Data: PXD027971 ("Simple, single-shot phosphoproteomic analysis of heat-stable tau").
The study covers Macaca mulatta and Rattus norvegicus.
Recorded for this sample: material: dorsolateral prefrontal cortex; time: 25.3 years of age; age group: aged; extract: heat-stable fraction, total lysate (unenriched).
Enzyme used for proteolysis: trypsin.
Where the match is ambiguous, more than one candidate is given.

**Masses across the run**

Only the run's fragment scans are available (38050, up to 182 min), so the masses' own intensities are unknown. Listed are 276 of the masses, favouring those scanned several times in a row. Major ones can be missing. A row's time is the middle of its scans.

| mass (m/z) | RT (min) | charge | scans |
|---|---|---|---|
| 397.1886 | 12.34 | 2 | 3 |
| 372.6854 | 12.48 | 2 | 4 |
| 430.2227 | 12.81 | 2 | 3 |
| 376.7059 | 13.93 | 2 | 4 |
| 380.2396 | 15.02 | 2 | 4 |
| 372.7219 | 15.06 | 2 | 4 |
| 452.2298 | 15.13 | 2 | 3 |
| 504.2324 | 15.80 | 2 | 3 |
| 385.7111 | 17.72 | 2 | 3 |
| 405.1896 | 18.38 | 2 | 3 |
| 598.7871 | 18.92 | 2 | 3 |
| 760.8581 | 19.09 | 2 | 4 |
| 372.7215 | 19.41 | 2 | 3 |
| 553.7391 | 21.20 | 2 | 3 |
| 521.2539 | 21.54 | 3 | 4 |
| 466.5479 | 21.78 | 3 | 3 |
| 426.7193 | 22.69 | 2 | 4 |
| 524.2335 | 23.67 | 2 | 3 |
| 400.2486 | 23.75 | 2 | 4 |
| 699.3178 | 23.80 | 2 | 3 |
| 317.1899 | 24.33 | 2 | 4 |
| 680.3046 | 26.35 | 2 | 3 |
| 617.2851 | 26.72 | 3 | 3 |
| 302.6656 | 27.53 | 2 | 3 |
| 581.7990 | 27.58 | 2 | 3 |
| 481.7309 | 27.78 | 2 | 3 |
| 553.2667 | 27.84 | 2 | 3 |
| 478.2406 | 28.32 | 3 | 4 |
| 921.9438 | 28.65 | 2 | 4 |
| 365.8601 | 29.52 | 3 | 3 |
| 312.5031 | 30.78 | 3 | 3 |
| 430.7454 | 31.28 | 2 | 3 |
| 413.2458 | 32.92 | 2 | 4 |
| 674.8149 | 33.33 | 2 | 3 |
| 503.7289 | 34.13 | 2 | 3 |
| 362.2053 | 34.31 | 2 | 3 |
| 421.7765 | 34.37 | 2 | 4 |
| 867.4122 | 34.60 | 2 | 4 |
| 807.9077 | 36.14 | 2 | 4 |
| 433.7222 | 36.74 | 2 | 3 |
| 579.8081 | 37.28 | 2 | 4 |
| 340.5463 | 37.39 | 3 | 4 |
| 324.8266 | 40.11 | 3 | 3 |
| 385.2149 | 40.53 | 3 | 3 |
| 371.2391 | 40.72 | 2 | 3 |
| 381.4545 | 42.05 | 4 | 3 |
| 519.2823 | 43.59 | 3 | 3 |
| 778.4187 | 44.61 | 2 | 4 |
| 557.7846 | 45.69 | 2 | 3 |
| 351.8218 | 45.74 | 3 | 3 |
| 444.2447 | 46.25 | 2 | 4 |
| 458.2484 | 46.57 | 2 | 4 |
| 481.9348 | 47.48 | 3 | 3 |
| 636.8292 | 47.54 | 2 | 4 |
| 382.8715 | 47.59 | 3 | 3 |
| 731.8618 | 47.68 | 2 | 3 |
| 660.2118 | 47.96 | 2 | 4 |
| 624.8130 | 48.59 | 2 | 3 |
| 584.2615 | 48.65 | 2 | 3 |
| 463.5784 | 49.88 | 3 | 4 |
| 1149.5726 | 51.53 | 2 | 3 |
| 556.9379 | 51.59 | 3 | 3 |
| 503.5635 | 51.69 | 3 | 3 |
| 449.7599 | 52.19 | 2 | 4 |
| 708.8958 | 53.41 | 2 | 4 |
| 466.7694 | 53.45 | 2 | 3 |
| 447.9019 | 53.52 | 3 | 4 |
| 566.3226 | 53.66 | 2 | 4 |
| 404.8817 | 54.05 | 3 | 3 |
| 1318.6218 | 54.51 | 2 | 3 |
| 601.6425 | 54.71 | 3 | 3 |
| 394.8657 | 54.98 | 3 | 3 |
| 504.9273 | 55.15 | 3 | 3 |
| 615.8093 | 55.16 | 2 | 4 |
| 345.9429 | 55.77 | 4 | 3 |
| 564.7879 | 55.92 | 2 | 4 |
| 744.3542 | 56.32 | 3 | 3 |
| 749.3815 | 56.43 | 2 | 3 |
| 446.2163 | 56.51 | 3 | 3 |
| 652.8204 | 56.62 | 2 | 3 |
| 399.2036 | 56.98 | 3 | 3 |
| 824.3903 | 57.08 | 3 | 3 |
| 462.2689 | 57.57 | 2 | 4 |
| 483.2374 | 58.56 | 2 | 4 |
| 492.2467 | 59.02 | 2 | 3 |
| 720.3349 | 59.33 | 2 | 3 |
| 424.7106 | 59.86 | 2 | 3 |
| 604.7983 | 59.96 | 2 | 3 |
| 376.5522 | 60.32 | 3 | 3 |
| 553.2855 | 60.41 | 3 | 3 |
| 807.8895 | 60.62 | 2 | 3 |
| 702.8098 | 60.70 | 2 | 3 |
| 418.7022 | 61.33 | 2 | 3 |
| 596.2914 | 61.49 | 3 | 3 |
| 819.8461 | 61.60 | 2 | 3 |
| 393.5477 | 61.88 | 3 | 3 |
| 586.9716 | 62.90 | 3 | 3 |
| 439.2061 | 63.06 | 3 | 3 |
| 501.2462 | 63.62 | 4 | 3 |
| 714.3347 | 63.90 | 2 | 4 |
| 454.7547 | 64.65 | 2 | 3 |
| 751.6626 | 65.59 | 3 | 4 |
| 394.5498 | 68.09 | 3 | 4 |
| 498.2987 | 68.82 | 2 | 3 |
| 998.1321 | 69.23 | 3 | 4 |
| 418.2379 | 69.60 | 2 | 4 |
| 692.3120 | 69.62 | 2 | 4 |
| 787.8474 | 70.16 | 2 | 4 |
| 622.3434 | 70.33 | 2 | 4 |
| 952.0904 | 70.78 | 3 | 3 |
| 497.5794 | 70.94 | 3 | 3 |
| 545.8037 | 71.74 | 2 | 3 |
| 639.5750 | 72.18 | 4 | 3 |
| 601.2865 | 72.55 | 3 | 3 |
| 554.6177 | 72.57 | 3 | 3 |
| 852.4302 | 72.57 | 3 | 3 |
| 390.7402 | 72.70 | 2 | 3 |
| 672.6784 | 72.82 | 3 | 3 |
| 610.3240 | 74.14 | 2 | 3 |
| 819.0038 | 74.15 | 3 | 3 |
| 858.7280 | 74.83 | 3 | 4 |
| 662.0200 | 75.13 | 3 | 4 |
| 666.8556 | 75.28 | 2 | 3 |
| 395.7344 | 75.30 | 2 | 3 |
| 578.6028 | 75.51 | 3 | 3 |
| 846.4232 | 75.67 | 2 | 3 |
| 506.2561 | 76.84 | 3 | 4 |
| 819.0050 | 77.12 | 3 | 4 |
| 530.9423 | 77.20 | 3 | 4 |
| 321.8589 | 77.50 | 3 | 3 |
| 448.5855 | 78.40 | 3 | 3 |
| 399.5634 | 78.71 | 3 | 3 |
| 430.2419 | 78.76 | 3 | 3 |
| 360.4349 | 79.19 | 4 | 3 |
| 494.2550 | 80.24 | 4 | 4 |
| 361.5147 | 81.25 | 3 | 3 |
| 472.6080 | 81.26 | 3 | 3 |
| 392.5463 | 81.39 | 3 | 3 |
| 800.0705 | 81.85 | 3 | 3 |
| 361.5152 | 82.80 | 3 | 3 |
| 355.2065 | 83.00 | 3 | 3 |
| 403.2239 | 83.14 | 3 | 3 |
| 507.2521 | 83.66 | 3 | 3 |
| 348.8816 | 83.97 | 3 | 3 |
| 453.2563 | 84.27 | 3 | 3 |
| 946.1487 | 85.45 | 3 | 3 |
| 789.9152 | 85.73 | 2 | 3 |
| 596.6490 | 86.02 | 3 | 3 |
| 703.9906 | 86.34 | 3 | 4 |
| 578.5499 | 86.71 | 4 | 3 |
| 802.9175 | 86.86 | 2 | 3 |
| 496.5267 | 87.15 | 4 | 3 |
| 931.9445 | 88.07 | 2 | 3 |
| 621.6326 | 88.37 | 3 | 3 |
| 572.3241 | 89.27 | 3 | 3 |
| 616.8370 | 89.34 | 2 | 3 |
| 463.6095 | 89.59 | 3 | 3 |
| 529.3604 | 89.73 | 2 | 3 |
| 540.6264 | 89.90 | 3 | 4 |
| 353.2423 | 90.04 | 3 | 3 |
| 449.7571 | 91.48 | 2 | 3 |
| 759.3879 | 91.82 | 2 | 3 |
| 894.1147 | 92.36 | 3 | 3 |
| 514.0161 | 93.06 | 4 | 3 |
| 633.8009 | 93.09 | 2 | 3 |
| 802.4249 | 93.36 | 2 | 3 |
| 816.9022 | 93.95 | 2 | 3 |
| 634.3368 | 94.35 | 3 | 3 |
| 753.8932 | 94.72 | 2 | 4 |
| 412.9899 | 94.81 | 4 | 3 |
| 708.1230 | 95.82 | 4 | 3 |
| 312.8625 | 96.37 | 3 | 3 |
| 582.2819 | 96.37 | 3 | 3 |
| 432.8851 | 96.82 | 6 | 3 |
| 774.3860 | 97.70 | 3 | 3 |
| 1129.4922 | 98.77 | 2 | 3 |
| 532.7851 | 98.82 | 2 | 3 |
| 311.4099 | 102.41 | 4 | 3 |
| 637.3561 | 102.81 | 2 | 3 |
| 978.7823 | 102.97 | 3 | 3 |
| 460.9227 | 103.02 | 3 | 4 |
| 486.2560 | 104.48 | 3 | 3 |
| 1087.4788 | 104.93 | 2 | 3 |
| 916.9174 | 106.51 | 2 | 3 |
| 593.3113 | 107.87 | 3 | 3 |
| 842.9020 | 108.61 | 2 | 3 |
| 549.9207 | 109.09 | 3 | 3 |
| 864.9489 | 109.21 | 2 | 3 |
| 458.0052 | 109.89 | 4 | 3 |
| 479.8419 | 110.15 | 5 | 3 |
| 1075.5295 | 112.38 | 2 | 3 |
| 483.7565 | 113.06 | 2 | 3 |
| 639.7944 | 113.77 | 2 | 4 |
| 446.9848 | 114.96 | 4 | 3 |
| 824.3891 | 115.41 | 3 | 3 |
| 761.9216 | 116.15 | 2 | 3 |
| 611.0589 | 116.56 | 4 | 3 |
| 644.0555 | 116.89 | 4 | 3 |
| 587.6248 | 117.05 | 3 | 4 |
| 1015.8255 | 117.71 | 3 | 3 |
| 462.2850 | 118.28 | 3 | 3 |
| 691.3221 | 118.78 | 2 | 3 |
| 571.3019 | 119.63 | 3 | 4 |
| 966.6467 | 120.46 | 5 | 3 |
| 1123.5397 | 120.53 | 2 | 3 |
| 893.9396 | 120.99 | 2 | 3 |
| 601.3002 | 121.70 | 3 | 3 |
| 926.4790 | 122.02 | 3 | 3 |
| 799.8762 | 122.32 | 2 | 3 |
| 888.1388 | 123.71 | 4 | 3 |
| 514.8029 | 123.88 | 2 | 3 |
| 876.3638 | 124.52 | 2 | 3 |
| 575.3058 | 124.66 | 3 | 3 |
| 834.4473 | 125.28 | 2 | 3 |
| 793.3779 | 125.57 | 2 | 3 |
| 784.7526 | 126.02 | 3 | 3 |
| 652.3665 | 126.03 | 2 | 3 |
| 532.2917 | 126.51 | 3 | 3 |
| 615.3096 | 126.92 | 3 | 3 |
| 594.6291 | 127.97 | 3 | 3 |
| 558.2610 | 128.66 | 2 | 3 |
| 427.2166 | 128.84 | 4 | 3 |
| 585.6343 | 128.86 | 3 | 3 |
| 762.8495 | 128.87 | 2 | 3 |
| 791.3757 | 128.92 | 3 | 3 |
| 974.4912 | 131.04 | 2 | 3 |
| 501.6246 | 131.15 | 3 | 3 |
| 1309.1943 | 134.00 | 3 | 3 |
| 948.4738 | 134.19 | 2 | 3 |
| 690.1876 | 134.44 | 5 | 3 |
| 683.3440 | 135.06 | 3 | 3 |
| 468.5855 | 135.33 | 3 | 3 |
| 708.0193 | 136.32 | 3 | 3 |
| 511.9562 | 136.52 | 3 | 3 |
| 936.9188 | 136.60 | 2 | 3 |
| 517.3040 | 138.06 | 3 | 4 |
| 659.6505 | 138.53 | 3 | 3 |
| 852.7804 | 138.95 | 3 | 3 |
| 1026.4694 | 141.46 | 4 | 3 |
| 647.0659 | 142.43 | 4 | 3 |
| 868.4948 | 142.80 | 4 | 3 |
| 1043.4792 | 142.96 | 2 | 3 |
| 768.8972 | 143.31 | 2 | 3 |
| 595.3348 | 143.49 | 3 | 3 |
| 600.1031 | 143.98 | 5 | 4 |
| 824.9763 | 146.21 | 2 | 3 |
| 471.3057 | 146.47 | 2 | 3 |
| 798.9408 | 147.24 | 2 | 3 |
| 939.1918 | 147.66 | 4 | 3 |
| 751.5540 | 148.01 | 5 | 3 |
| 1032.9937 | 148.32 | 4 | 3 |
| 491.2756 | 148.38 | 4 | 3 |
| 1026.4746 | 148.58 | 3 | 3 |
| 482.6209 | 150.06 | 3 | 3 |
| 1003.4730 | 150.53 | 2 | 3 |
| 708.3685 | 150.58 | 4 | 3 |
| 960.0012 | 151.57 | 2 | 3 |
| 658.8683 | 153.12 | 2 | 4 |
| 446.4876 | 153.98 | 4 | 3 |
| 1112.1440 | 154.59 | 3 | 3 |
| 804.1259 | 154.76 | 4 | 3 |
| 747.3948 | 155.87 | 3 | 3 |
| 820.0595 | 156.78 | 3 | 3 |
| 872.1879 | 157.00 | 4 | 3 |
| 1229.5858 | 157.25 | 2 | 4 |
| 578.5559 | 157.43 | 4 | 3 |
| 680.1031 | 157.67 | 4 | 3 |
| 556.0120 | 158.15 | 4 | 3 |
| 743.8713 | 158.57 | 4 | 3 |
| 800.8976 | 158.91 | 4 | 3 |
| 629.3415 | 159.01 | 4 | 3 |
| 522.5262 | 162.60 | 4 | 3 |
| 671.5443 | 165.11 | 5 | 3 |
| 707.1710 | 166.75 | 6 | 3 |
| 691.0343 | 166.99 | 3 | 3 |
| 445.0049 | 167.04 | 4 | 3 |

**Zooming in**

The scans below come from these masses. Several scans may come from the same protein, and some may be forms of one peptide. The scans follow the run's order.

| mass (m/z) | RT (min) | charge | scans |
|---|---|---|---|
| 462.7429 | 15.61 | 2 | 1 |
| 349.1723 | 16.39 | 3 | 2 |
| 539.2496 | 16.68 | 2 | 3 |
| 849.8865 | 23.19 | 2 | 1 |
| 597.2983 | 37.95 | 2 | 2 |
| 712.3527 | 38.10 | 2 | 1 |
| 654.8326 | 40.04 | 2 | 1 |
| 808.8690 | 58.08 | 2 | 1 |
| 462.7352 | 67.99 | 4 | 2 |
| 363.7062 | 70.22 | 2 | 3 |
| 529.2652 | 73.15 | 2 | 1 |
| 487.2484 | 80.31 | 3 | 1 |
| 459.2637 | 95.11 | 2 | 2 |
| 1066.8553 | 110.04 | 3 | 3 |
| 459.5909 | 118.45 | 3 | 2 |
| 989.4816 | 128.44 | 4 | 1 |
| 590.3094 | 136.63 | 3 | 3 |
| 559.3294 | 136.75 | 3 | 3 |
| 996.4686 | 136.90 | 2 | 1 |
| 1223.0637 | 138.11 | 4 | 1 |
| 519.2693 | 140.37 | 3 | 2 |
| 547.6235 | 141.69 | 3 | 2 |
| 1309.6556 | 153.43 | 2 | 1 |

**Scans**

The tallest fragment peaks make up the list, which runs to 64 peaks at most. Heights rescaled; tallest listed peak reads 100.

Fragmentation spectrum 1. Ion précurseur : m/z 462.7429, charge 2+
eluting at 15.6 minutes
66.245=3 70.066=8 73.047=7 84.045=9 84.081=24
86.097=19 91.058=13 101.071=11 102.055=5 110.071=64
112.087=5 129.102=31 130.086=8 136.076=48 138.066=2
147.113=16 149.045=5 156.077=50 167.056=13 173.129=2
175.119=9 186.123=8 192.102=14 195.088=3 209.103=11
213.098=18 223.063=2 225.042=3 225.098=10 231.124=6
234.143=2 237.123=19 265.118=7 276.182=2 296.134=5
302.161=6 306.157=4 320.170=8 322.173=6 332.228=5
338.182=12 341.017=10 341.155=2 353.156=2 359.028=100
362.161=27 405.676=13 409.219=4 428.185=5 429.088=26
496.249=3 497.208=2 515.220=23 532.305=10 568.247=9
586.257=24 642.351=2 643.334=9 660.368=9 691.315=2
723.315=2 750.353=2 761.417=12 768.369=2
Proposed peptide: YTQAEGKK (almost certain)
From: Acylphosphatase (ACYP1, H9EWH1)
Ion assignments:
147.11	y1 +K
332.23	y3 +GK
532.31	y5 +AE
660.37	y6 +Q
761.42	y7 +T
265.12	b2 +YT
129.10	y1-H2O
130.09	y1-NH3
642.35	y6-H2O
643.33	y6-NH3
322.17	y6-NH3++
237.12	a2
84.05	E-H2O immonium
84.08	K-NH3 immonium
101.07	Q immonium
102.06	E immonium
136.08	Y immonium
Likely also present: LSHASSGAGH, charge 2, m/z 462.22; its peaks: y1 156.08, y2 213.10, b3 338.18, y4 341.16, b4 409.22, y5 428.19, b5 496.25, y6 515.22, y7 586.26, y8 723.32

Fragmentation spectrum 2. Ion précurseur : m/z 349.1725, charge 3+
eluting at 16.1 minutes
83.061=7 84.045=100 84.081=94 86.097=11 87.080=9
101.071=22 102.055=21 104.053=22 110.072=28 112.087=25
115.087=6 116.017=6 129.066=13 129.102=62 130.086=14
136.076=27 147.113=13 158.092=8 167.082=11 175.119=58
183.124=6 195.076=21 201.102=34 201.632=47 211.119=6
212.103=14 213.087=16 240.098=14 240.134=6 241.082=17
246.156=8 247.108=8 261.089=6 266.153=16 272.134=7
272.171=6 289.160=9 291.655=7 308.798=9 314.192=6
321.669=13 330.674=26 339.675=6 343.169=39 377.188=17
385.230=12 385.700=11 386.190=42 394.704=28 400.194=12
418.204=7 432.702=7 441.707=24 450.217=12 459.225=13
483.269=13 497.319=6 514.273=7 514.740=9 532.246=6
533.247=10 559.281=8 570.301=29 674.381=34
Proposed peptide: QEQEEARR (almost certain)
From: Src substrate cortactin (CTTN, A0A1D5RDP4)
Ion assignments:
175.12	y1 +R
201.63	y3++ +AR
266.15	y4++ +E
330.67	y5++ +E
394.70	y6++ +Q
459.23	y7++ +E
158.09	y1-NH3
314.19	y2-NH3
385.23	y3-NH3
514.27	y4-NH3
321.67	y5-H2O++
385.70	y6-H2O++
386.19	y6-NH3++
450.22	y7-H2O++
240.10	b2-H2O
241.08	b2-NH3
101.07	a1
343.17	precursor-H2O+++
84.05	E-H2O immonium
102.06	E immonium
112.09	R-NH3 immonium

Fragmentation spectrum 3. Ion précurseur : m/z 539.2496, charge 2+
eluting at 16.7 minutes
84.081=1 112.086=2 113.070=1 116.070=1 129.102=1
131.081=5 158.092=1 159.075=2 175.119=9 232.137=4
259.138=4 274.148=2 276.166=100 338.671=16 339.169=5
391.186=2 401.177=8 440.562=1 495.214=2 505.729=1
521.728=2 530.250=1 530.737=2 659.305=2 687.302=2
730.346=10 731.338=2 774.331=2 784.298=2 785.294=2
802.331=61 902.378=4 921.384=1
Proposed peptide: ASGADERDTR (more likely than not)
From: Microtubule associated protein 6 (MAP6, A0A5F8AFI8), if the peptide is right
Ion assignments:
175.12	y1 +R
276.17	y2 +T
391.19	y3 +D
338.67	y5++ +ER
159.08	b2 +AS
687.30	b7
802.33	b8 +D
158.09	y1-NH3
259.14	y2-NH3
659.31	y5-NH3
774.33	y6-NH3
495.21	y9-NH3++
785.29	b8-NH3
131.08	a2
530.25	precursor-H2O++
530.74	precursor-NH3++
401.18	internal DER
112.09	R-NH3 immonium

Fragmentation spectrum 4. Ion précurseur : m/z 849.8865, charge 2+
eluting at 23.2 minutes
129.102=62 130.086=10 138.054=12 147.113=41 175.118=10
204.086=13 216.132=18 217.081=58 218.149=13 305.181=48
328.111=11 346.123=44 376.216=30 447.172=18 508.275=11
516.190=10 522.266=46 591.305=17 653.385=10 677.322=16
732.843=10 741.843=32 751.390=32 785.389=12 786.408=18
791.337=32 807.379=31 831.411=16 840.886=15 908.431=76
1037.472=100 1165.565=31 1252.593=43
Proposed peptide: TDETSKETSESQASAK (almost certain)
From: Small ribosomal subunit protein mS31 (MRPS31, A0A5F7ZWU0)
Ion assignments:
147.11	y1 +K
218.15	y2 +A
305.18	y3 +S
376.22	y4 +A
591.31	y6 +SQ
807.38	y8 +SE
908.43	y9 +T
1037.47	y10 +E
1165.57	y11 +K
1252.59	y12 +S
677.32	y13++ +T
741.84	y14++ +E
217.08	b2 +TD
346.12	b3 +E
447.17	b4 +T
791.34	b7 +SKE
129.10	y1-H2O
130.09	y1-NH3
732.84	y14-H2O++
328.11	b3-H2O
516.19	b5-H2O
840.89	precursor-H2O++
216.13	internal SK

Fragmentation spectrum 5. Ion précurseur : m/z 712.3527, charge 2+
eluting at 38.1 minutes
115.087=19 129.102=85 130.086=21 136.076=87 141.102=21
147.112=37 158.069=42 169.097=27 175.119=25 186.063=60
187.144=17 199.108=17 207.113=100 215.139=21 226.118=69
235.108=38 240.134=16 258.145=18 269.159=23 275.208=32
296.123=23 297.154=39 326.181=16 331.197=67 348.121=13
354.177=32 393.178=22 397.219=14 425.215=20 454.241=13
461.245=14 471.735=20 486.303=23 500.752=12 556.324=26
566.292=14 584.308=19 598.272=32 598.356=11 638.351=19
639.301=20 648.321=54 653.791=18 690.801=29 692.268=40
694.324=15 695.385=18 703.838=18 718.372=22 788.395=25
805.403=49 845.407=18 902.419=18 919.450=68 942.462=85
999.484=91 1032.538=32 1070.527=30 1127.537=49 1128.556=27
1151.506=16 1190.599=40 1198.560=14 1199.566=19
Proposed peptide: GAPAGAGPGPETGTGAR (almost certain)
From: protein-tyrosine-phosphatase (EGK_05793, G7NB62)
Ion assignments:
175.12	y1 +R
461.25	y5
788.40	y8 +PET
845.41	y9 +G
942.46	y10 +P
471.74	y10++
999.48	y11 +G
1070.53	y12 +A
1127.54	y13 +G
648.32	y15++ +PA
226.12	b3 +GAP
297.15	b4 +A
354.18	b5 +G
425.22	b6 +A
269.16	a4
326.18	a5
397.22	a6
703.84	precursor-NH3++
240.13	internal APA
Likely also present: AYGTLNSAQEDKK, charge 2, m/z 712.85; its peaks: y1 147.11, b2 235.11, y2 275.21, b4 393.18, y6 718.37, y7 805.40, y8 919.45, y11 1190.60

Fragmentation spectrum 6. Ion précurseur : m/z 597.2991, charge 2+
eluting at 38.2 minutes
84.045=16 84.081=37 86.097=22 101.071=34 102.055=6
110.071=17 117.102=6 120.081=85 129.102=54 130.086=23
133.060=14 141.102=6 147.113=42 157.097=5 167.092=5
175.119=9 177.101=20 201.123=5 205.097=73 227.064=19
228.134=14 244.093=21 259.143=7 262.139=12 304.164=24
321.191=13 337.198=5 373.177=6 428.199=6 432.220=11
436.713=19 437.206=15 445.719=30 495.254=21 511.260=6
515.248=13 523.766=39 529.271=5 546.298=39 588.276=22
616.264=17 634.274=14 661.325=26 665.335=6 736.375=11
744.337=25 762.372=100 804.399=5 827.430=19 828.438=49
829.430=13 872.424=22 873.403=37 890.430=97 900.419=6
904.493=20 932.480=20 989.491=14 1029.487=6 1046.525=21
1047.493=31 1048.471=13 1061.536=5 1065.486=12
Proposed peptide: FGVQTDRQDK (almost certain)
From: Src substrate cortactin (CTTN, A0A1D5RDP4)
Ion assignments:
147.11	y1 +K
262.14	y2 +D
546.30	y4 +RQ
661.33	y5 +D
762.37	y6 +T
890.43	y7 +Q
445.72	y7++
989.49	y8 +V
495.25	y8++
1046.53	y9 +G
523.77	y9++
205.10	b2 +FG
304.16	b3 +V
432.22	b4 +Q
804.40	b7 +TDR
1047.49	b9 +QD
129.10	y1-H2O
130.09	y1-NH3
373.18	y3-NH3
529.27	y4-NH3
872.42	y7-H2O
873.40	y7-NH3
436.71	y7-H2O++
437.21	y7-NH3++
1029.49	b9-H2O
177.10	a2
157.10	internal GV
228.13	internal VQ
244.09	internal QD
84.05	Q-NH3 immonium
84.08	K-NH3 immonium
101.07	Q immonium
120.08	F immonium

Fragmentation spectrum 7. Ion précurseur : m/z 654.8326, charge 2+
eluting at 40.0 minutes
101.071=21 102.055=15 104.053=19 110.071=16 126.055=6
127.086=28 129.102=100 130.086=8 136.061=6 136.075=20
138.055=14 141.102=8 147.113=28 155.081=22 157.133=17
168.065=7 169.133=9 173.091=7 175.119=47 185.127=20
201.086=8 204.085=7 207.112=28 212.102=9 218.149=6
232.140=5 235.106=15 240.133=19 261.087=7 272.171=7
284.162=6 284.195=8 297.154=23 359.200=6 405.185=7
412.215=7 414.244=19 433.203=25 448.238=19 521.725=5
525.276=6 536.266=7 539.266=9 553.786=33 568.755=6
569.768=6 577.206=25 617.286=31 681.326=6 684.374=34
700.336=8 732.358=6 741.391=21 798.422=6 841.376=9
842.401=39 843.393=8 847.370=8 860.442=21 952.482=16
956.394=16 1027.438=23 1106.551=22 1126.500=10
Proposed peptide: no peptide assigned

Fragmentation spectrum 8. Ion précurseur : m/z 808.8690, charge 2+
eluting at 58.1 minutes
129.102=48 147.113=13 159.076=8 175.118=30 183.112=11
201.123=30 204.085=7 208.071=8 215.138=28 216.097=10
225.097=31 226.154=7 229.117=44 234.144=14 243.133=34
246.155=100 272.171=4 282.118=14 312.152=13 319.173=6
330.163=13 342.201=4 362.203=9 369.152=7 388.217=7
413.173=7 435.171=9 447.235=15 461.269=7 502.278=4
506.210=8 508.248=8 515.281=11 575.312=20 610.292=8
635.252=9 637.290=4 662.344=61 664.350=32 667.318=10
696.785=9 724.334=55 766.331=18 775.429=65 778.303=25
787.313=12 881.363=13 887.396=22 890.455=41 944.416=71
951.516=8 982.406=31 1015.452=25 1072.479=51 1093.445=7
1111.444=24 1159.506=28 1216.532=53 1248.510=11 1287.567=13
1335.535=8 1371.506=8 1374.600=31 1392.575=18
Proposed peptide: LESAGSGAGYGGYGAGSR (almost certain)
From: SH3 and multiple ankyrin repeat domains protein 1 (SHANK1, F7HHF0)
Ion assignments:
175.12	y1 +R
319.17	y3 +GS
447.24	y5 +GA
610.29	y6 +Y
667.32	y7 +G
724.33	y8 +G
887.40	y9 +Y
944.42	y10 +G
1015.45	y11 +A
1072.48	y12 +G
1159.51	y13 +S
1216.53	y14 +G
1287.57	y15 +A
1374.60	y16 +S
243.13	b2 +LE
330.16	b3 +S
312.15	b3-H2O
215.14	a2
216.10	internal SAG

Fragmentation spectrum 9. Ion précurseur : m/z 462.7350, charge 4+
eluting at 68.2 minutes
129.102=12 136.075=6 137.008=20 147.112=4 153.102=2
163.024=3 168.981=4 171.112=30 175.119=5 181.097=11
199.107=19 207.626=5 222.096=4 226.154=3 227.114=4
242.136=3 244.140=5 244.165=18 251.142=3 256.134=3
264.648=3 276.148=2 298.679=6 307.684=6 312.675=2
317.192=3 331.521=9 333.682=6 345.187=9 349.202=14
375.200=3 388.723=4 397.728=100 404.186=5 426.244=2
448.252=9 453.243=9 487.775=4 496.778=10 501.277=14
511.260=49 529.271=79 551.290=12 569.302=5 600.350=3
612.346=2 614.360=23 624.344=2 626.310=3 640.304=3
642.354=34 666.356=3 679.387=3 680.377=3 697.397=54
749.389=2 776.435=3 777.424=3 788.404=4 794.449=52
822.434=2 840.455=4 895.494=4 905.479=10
Proposed peptide: unknown

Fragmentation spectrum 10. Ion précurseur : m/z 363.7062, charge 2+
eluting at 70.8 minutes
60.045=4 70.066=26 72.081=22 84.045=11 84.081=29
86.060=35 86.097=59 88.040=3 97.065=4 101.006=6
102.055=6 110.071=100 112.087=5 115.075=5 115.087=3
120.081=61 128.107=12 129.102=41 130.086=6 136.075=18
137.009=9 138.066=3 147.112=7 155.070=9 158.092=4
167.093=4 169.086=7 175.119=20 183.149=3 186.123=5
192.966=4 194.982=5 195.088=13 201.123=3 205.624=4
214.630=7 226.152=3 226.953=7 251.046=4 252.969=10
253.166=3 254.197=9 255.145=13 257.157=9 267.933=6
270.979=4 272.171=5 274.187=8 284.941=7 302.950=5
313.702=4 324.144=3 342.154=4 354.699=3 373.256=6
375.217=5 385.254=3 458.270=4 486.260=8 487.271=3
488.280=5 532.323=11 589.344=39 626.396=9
Proposed peptide: no confident match

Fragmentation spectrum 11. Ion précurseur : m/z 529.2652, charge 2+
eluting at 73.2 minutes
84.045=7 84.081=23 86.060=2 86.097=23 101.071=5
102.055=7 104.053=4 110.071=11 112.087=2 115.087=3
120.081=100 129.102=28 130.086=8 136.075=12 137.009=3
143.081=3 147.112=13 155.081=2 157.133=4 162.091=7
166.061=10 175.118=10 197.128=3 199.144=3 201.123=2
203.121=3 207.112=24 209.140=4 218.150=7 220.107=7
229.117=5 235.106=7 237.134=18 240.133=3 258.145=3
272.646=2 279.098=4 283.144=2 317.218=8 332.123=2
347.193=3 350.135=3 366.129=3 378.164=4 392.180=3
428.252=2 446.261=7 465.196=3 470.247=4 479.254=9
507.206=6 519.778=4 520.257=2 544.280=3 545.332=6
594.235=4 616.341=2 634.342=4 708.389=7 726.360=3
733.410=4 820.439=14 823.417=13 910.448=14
Proposed peptide: FSDYVEVAK (almost certain)
From: Phosphatase and actin regulator (PHACTR3, F7GM42)
Ion assignments:
147.11	y1 +K
218.15	y2 +A
317.22	y3 +V
446.26	y4 +E
545.33	y5 +V
708.39	y6 +Y
823.42	y7 +D
910.45	y8 +S
235.11	b2 +FS
350.14	b3 +D
129.10	y1-H2O
130.09	y1-NH3
201.12	y2-NH3
428.25	y4-H2O
332.12	b3-H2O
207.11	a2
520.26	precursor-H2O++
229.12	internal VE
279.10	internal DY
366.13	internal SDY
378.16	internal DYV
392.18	internal YVE
465.20	internal SDYV
507.21	internal DYVE
84.05	E-H2O immonium
84.08	K-NH3 immonium
102.06	E immonium
120.08	F immonium
136.08	Y immonium

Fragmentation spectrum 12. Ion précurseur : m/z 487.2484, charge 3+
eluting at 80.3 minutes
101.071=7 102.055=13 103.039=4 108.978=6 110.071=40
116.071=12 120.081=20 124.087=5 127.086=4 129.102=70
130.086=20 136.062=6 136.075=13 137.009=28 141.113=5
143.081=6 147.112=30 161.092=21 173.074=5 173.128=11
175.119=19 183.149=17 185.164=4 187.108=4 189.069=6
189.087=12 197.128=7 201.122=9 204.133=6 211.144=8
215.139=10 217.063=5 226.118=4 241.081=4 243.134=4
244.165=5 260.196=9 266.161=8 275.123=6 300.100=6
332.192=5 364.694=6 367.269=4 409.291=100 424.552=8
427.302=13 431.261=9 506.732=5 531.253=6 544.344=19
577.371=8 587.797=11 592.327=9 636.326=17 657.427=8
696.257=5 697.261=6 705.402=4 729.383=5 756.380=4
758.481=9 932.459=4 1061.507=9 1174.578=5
Proposed peptide: TSPLEEEEREIK (almost certain)
From: Apoptotic chromatin condensation inducer in the nucleus (ACIN1, A0A1D5QZ94)
Ion assignments:
147.11	y1 +K
260.20	y2 +I
932.46	y7
1061.51	y8 +E
531.25	y8++
587.80	y9++ +L
636.33	y10++ +P
424.55	y10+++
189.09	b2 +TS
129.10	y1-H2O
130.09	y1-NH3
161.09	a2
102.06	E immonium

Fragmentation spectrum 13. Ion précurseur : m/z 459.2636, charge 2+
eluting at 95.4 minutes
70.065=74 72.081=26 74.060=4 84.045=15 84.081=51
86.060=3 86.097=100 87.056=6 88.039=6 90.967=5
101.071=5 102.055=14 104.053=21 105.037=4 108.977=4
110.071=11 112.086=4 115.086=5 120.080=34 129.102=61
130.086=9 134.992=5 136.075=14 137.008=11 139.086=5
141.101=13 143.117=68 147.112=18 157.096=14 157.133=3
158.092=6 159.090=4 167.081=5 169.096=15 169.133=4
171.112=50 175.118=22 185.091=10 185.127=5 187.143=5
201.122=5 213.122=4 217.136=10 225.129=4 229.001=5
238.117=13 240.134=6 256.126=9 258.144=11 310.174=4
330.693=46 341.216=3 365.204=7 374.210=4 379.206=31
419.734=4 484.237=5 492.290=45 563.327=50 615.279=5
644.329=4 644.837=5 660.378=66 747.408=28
Proposed peptide: GLSPALGFR (almost certain)
From: Calcium binding protein 1 (CABP1, A0A5F7ZK70)
Ion assignments:
175.12	y1 +R
379.21	y3 +GF
492.29	y4 +L
563.33	y5 +A
660.38	y6 +P
330.69	y6++
747.41	y7 +S
374.21	y7++
171.11	b2 +GL
258.14	b3 +S
158.09	y1-NH3
365.20	y7-H2O++
240.13	b3-H2O
143.12	a2
141.10	internal PA-CO
157.10	internal SP-CO
157.13	internal AL-CO
167.08	internal SP-H2O
169.10	internal PA
185.09	internal SP
185.13	internal AL
201.12	internal LS
238.12	internal SPA-H2O
256.13	internal SPA
70.07	P immonium
86.10	L/I immonium
112.09	R-NH3 immonium
120.08	F immonium

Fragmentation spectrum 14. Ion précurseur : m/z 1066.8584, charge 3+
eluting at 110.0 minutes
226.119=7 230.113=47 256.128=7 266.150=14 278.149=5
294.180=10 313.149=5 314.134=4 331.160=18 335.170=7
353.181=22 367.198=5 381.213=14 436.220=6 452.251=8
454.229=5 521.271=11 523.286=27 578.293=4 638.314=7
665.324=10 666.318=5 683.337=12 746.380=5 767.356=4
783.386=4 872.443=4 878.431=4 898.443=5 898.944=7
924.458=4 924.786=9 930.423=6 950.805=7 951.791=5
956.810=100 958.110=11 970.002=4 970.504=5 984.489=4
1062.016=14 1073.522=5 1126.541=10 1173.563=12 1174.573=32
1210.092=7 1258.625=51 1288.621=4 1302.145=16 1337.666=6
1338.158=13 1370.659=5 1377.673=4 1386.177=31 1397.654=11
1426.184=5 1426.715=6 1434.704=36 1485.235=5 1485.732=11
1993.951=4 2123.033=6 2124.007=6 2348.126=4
Proposed peptide: TQTPPASPAPQPTEERLPSSPVYEDAASFK (almost certain)
From: Src substrate cortactin (CTTN, A0A1D5RDP4)
Ion assignments:
294.18	y2 +FK
381.21	y3 +S
452.25	y4 +A
523.29	y5 +A
638.31	y6 +D
767.36	y7 +E
930.42	y8 +Y
1126.54	y10 +PV
1397.65	y13 +PSS
898.44	y16++ +ERL
2123.03	y19 +PTE
1062.02	y19++
2348.13	y21 +PQ
1174.57	y21++
1210.09	y22++ +A
1258.63	y23++ +P
1302.15	y24++ +S
1337.67	y25++ +A
1386.18	y26++ +P
1434.70	y27++ +P
956.81	y27+++
1485.24	y28++ +T
230.11	b2 +TQ
331.16	b3 +T
683.34	b7
1377.67	y26-NH3++
1426.18	y27-NH3++
313.15	b3-H2O
314.13	b3-NH3
578.29	b6-H2O
665.32	b7-H2O
666.32	b7-NH3
984.49	b19-H2O++
226.12	internal PQ
256.13	internal PAS
266.15	internal PPA
353.18	internal PPAS
367.20	internal TPPA
521.27	internal PPASPA
898.94	y16++ 13C
1338.16	y25++ 13C
1485.73	y28++ 13C

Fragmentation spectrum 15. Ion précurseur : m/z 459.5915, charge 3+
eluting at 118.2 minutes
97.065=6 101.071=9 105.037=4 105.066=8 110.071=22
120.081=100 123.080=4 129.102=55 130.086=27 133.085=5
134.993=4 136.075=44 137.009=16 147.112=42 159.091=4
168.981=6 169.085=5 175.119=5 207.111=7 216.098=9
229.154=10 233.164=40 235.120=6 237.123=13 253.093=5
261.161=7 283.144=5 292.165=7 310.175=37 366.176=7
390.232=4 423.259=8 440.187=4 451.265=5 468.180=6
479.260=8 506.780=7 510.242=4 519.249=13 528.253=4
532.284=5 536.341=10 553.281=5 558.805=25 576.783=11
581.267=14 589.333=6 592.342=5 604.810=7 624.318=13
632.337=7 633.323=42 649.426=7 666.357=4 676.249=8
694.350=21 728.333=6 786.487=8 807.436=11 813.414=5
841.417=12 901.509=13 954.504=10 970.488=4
Proposed peptide: LFSQDHLLIYK (almost certain)
From: ADP-ribose pyrophosphatase, mitochondrial (NUDT9, G7MTD1)
Ion assignments:
147.11	y1 +K
310.18	y2 +Y
423.26	y3 +I
536.34	y4 +L
649.43	y5 +L
786.49	y6 +H
901.51	y7 +D
451.27	y7++
558.81	y9++ +SQ
632.34	y10++ +F
261.16	b2 +LF
728.33	b6
841.42	b7 +L
954.50	b8 +L
129.10	y1-H2O
130.09	y1-NH3
292.17	y2-H2O
506.78	y8-NH3++
233.16	a2
216.10	internal SQ
253.09	internal DH
366.18	internal DHL
468.18	internal SQDH
479.26	internal DHLL
101.07	Q immonium
110.07	H immonium
120.08	F immonium
136.08	Y immonium

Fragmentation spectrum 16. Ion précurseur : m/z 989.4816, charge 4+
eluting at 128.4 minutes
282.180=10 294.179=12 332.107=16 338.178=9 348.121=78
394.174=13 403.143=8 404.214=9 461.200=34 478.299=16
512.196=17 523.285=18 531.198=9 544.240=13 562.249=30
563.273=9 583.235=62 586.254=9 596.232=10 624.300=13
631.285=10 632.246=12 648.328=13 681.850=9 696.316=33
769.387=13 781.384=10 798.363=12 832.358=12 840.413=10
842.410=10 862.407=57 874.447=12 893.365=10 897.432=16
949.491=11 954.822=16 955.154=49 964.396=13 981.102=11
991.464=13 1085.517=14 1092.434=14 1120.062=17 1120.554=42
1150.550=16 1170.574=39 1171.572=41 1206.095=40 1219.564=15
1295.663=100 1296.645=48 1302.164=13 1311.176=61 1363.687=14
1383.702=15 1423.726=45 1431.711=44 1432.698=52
Proposed peptide: SEMLTSEDAQPGSPLATGTDQVSLDKPLSSAAHLDDAAK selected as M+1 (highly likely)
From: Phosphatase and actin regulator (PHACTR3, F7GM42)
Ion assignments:
404.21	y4
769.39	y7 +HLD
840.41	y8 +A
1085.52	y11 +SSA
1295.66	y13 +PL
648.33	y13++
1423.73	y14 +K
1120.06	y22++
1170.57	y23++ +T
1206.10	y24++ +A
1311.18	y26++ +PL
874.45	y26+++
1431.71	y29++ +PGS
954.82	y29+++
348.12	b3 +SEM
461.20	b4 +L
562.25	b5 +T
893.37	b8 +SED
964.40	b9 +A
1092.43	b10 +Q
1302.16	y26-H2O++
544.24	b5-H2O
631.29	b6-H2O
282.18	internal PLA
332.11	internal SED
403.14	internal SEDA
523.29	internal PGSPLA
955.15	y29+++ 13C
1120.55	y22++ 13C

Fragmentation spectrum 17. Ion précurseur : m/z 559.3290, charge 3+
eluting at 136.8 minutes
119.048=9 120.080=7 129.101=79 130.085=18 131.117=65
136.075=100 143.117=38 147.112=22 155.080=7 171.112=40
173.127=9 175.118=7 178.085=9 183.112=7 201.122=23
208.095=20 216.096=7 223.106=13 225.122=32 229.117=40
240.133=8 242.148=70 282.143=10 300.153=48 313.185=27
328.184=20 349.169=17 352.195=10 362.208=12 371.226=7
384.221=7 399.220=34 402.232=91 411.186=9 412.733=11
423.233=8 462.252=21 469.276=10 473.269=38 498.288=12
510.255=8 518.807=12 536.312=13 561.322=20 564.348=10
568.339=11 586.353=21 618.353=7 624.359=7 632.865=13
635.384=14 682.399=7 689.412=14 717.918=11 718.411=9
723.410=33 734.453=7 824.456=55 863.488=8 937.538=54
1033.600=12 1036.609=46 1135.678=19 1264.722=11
Proposed peptide: LQAVEVVITHLAPGTK (almost certain)
From: Calcium-regulated heat-stable protein 1 (CARHSP1, F7F6H6)
Ion assignments:
147.11	y1 +K
402.23	y4 +PGT
473.27	y5 +A
586.35	y6 +L
723.41	y7 +H
362.21	y7++
824.46	y8 +T
412.73	y8++
937.54	y9 +I
469.28	y9++
1036.61	y10 +V
518.81	y10++
1135.68	y11 +V
568.34	y11++
1264.72	y12 +E
632.87	y12++
682.40	y13++ +V
717.92	y14++ +A
242.15	b2 +LQ
313.19	b3 +A
129.10	y1-H2O
130.09	y1-NH3
384.22	y4-H2O
225.12	b2-NH3
143.12	internal AV-CO
155.08	internal PG
171.11	internal AV
201.12	internal VE-CO
229.12	internal VE
282.14	internal AVE-H2O
300.15	internal AVE
328.18	internal VEV
352.20	internal ITH
399.22	internal AVEV
423.23	internal THLA

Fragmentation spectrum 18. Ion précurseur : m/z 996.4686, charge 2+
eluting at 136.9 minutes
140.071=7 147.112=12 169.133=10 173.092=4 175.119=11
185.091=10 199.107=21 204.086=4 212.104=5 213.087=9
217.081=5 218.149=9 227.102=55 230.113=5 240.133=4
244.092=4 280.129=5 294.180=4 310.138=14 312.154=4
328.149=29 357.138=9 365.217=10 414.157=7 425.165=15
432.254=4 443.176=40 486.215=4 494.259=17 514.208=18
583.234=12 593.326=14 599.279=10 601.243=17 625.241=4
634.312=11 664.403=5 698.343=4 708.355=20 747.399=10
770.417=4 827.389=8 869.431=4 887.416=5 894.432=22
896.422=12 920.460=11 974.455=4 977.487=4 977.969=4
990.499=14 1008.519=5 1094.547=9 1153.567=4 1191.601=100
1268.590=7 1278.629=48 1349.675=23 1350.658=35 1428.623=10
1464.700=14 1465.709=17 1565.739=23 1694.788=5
Proposed peptide: EAPETDASPSLWDVEFAK (almost certain)
From: Small ribosomal subunit protein mS31 (MRPS31, A0A5F7ZWU0)
Ion assignments:
147.11	y1 +K
218.15	y2 +A
365.22	y3 +F
494.26	y4 +E
593.33	y5 +V
708.36	y6 +D
894.43	y7 +W
1094.55	y9 +SL
1191.60	y10 +P
1278.63	y11 +S
1349.68	y12 +A
1464.70	y13 +D
1565.74	y14 +T
1694.79	y15 +E
896.42	y16++ +P
990.50	y8-NH3
887.42	y16-H2O++
280.13	b3-H2O
625.24	b6-H2O
173.09	a2
185.09	internal SP
199.11	internal PE-CO
217.08	internal TD
227.10	internal PE
310.14	internal PET-H2O
328.15	internal PET
443.18	internal PETD
514.21	internal PETDA
599.28	internal PSLWD
601.24	internal PETDAS
1465.71	y13 13C

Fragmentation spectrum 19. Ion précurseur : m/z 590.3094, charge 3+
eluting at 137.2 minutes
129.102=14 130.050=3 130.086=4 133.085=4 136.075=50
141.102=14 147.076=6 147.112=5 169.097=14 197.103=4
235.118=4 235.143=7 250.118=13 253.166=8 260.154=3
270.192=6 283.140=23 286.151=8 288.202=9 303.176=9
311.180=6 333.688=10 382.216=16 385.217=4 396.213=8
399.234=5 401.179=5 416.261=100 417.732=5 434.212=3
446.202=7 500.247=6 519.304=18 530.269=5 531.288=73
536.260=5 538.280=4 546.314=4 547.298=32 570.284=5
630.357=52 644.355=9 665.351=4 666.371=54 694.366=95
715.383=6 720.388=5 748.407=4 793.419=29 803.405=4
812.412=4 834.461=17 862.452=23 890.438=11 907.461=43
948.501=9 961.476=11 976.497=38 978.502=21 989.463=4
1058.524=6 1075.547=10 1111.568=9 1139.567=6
Proposed peptide: GRYGLFPANYVDLRQ (almost certain)
From: Src substrate cortactin (CTTN, A0A1D5RDP4)
Ion assignments:
147.08	y1 +Q
303.18	y2 +R
416.26	y3 +L
531.29	y4 +D
630.36	y5 +V
793.42	y6 +Y
907.46	y7 +N
978.50	y8 +A
1075.55	y9 +P
538.28	y9++
434.21	b4
547.30	b5 +L
694.37	b6 +F
396.21	b7++ +P
862.45	b8 +A
976.50	b9 +N
1139.57	b10 +Y
570.28	b10++
130.05	y1-NH3
286.15	y2-NH3
399.23	y3-NH3
890.44	y7-NH3
961.48	y8-NH3
1058.52	y9-NH3
197.10	b2-NH3
530.27	b5-NH3
803.41	b14-NH3++
519.30	a5
666.37	a6
834.46	a8
948.50	a9
1111.57	a10
141.10	internal PA-CO
169.10	internal PA
270.19	internal LR
283.14	internal PAN
385.22	internal DLR
446.20	internal PANY
136.08	Y immonium

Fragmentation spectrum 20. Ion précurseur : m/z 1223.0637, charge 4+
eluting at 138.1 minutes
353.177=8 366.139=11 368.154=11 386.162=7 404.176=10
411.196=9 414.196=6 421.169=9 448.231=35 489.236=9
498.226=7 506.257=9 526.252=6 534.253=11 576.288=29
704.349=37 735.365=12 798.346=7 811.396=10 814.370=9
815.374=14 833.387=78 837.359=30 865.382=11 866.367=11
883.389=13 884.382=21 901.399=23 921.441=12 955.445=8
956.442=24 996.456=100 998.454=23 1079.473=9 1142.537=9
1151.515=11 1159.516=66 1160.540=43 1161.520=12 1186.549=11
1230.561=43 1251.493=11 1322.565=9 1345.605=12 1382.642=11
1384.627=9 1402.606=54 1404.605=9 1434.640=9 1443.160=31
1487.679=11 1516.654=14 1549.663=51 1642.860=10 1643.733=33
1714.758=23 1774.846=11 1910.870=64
Proposed peptide: unknown

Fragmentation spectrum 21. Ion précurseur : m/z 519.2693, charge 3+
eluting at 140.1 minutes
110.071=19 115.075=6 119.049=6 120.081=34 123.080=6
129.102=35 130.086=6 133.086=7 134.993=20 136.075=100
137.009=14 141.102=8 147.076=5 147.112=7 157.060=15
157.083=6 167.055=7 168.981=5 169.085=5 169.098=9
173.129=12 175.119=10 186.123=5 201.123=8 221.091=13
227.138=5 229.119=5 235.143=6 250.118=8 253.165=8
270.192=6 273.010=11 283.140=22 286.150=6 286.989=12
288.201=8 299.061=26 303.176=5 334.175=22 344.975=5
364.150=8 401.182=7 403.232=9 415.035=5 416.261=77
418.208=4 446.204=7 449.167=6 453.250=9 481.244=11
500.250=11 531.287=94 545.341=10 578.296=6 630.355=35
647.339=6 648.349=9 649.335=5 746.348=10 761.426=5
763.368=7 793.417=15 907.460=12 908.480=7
Compared with scan 19, this peptide measures about 213.12 Da lighter. Shared peaks include that scan's y1, y2, y3, y4, y5, y6 and y7. Shifted by that mass: that scan's b4 to 221.09 (b2 here), b5 to 334.18 (b3 here), b6 to 481.24 (b4 here), b8 to 649.34 (b6 here), b9 to 763.37 (b7 here).
Proposed peptide: YGLFPANYVDLRQ (almost certain)
From: Src substrate cortactin (CTTN, A0A1D5RDP4)
Ion assignments:
147.08	y1 +Q
303.18	y2 +R
416.26	y3 +L
531.29	y4 +D
630.36	y5 +V
793.42	y6 +Y
907.46	y7 +N
221.09	b2 +YG
334.18	b3 +L
481.24	b4 +F
578.30	b5 +P
649.34	b6 +A
763.37	b7 +N
286.15	y2-NH3
746.35	b7-NH3
453.25	a4
141.10	internal PA-CO
169.10	internal PA
201.12	internal DL-CO
229.12	internal DL
270.19	internal LR
283.14	internal PAN
446.20	internal PANY
120.08	F immonium
136.08	Y immonium

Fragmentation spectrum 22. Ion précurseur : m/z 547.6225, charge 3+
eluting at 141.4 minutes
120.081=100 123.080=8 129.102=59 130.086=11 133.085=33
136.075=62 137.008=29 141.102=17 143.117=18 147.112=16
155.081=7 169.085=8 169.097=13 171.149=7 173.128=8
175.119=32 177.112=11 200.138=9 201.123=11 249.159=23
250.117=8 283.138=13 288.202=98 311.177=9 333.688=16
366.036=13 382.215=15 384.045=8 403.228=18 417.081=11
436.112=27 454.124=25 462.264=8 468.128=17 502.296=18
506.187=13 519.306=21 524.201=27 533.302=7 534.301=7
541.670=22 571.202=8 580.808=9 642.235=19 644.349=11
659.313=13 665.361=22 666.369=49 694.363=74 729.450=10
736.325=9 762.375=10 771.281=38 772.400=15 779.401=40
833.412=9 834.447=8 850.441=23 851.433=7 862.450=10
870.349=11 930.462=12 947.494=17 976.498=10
Relative to scan 19, this peptide measures about 128.06 Da lighter. The peaks in common include scan 19's b6, b8 and b9. Shifted by that mass: scan 19's y2 to 175.12 (y1 here), y3 to 288.20 (y2 here), y4 to 403.23 (y3 here), y5 to 502.30 (y4 here), y6 to 665.36 (y5 here).
Proposed peptide: GRYGLFPANYVDLR (almost certain)
From: Src substrate cortactin (CTTN, A0A1D5RDP4)
Ion assignments:
175.12	y1 +R
288.20	y2 +L
403.23	y3 +D
502.30	y4 +V
665.36	y5 +Y
779.40	y6 +N
850.44	y7 +A
947.49	y8 +P
694.36	b6
862.45	b8 +PA
976.50	b9 +N
762.38	y6-NH3
833.41	y7-NH3
930.46	y8-NH3
666.37	a6
141.10	internal PA-CO
169.10	internal PA
283.14	internal PAN
120.08	F immonium
136.08	Y immonium

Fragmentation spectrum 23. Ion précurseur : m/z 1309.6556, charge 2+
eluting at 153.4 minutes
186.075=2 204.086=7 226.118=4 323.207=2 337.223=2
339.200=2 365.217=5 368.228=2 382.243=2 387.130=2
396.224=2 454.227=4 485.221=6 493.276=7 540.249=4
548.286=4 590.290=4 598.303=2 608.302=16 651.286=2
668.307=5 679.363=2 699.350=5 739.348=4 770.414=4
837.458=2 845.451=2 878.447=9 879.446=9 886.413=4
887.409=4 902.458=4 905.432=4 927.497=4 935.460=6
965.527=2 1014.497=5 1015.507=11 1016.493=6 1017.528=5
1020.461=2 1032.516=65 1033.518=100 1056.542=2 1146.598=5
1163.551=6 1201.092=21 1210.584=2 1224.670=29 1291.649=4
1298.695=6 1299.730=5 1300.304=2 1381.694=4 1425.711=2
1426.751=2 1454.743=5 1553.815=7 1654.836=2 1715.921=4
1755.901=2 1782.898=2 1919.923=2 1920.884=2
Proposed peptide: unassigned

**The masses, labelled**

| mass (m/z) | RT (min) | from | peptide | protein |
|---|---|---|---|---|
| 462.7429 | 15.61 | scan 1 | YTQAEGKK | ACYP1 |
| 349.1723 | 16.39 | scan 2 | QEQEEARR | CTTN |
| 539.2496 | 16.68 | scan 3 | ASGADERDTR (uncertain) | MAP6, if the peptide is right |
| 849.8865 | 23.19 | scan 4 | TDETSKETSESQASAK | MRPS31 |
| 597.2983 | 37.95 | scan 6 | FGVQTDRQDK | CTTN |
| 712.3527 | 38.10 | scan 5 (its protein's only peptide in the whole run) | GAPAGAGPGPETGTGAR | protein-tyrosine-phosphatase (G7NB62) (rests on one peptide) |
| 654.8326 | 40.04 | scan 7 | not assigned | - |
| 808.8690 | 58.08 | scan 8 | LESAGSGAGYGGYGAGSR | SHANK1 |
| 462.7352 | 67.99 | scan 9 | not assigned | - |
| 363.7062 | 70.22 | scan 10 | not assigned | - |
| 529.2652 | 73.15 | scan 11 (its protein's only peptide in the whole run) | FSDYVEVAK | PHACTR3 (rests on one peptide) |
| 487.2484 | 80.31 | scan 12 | TSPLEEEEREIK | ACIN1 |
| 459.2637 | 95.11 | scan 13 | GLSPALGFR | CABP1 |
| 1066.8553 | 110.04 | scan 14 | TQTPPASPAPQPTEERLPSSPVYEDAASFK | CTTN |
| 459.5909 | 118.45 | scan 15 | LFSQDHLLIYK | NUDT9 |
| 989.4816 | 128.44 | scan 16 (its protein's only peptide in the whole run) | SEMLTSEDAQPGSPLATGTDQVSLDKPLSSAAHLDDAAK selected as M+1 | PHACTR3 (rests on one peptide) |
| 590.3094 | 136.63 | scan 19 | GRYGLFPANYVDLRQ | CTTN |
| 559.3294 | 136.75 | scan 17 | LQAVEVVITHLAPGTK | CARHSP1 |
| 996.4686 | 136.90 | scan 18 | EAPETDASPSLWDVEFAK | MRPS31 |
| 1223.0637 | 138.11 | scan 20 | not assigned | - |
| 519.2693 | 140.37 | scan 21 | YGLFPANYVDLRQ | CTTN |
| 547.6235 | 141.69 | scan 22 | GRYGLFPANYVDLR | CTTN |
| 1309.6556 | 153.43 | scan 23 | not assigned | - |

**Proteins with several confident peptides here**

- Scans 2, 6, 14, 19, 21 and 22: 6 peptides of Src substrate cortactin (CTTN, A0A1D5RDP4). These scans cover residues 236-245, 398-405, 415-444 and 552-566 of its 566 residues.
- Scans 4 and 18: 2 peptides of Small ribosomal subunit protein mS31 (MRPS31, A0A5F7ZWU0). These scans cover residues 67-82 and 291-308 of its 419 residues.
- Scans 11 and 16: 2 peptides of Phosphatase and actin regulator (PHACTR3, F7GM42). These scans cover residues 144-182 and 501-509 of its 559 residues.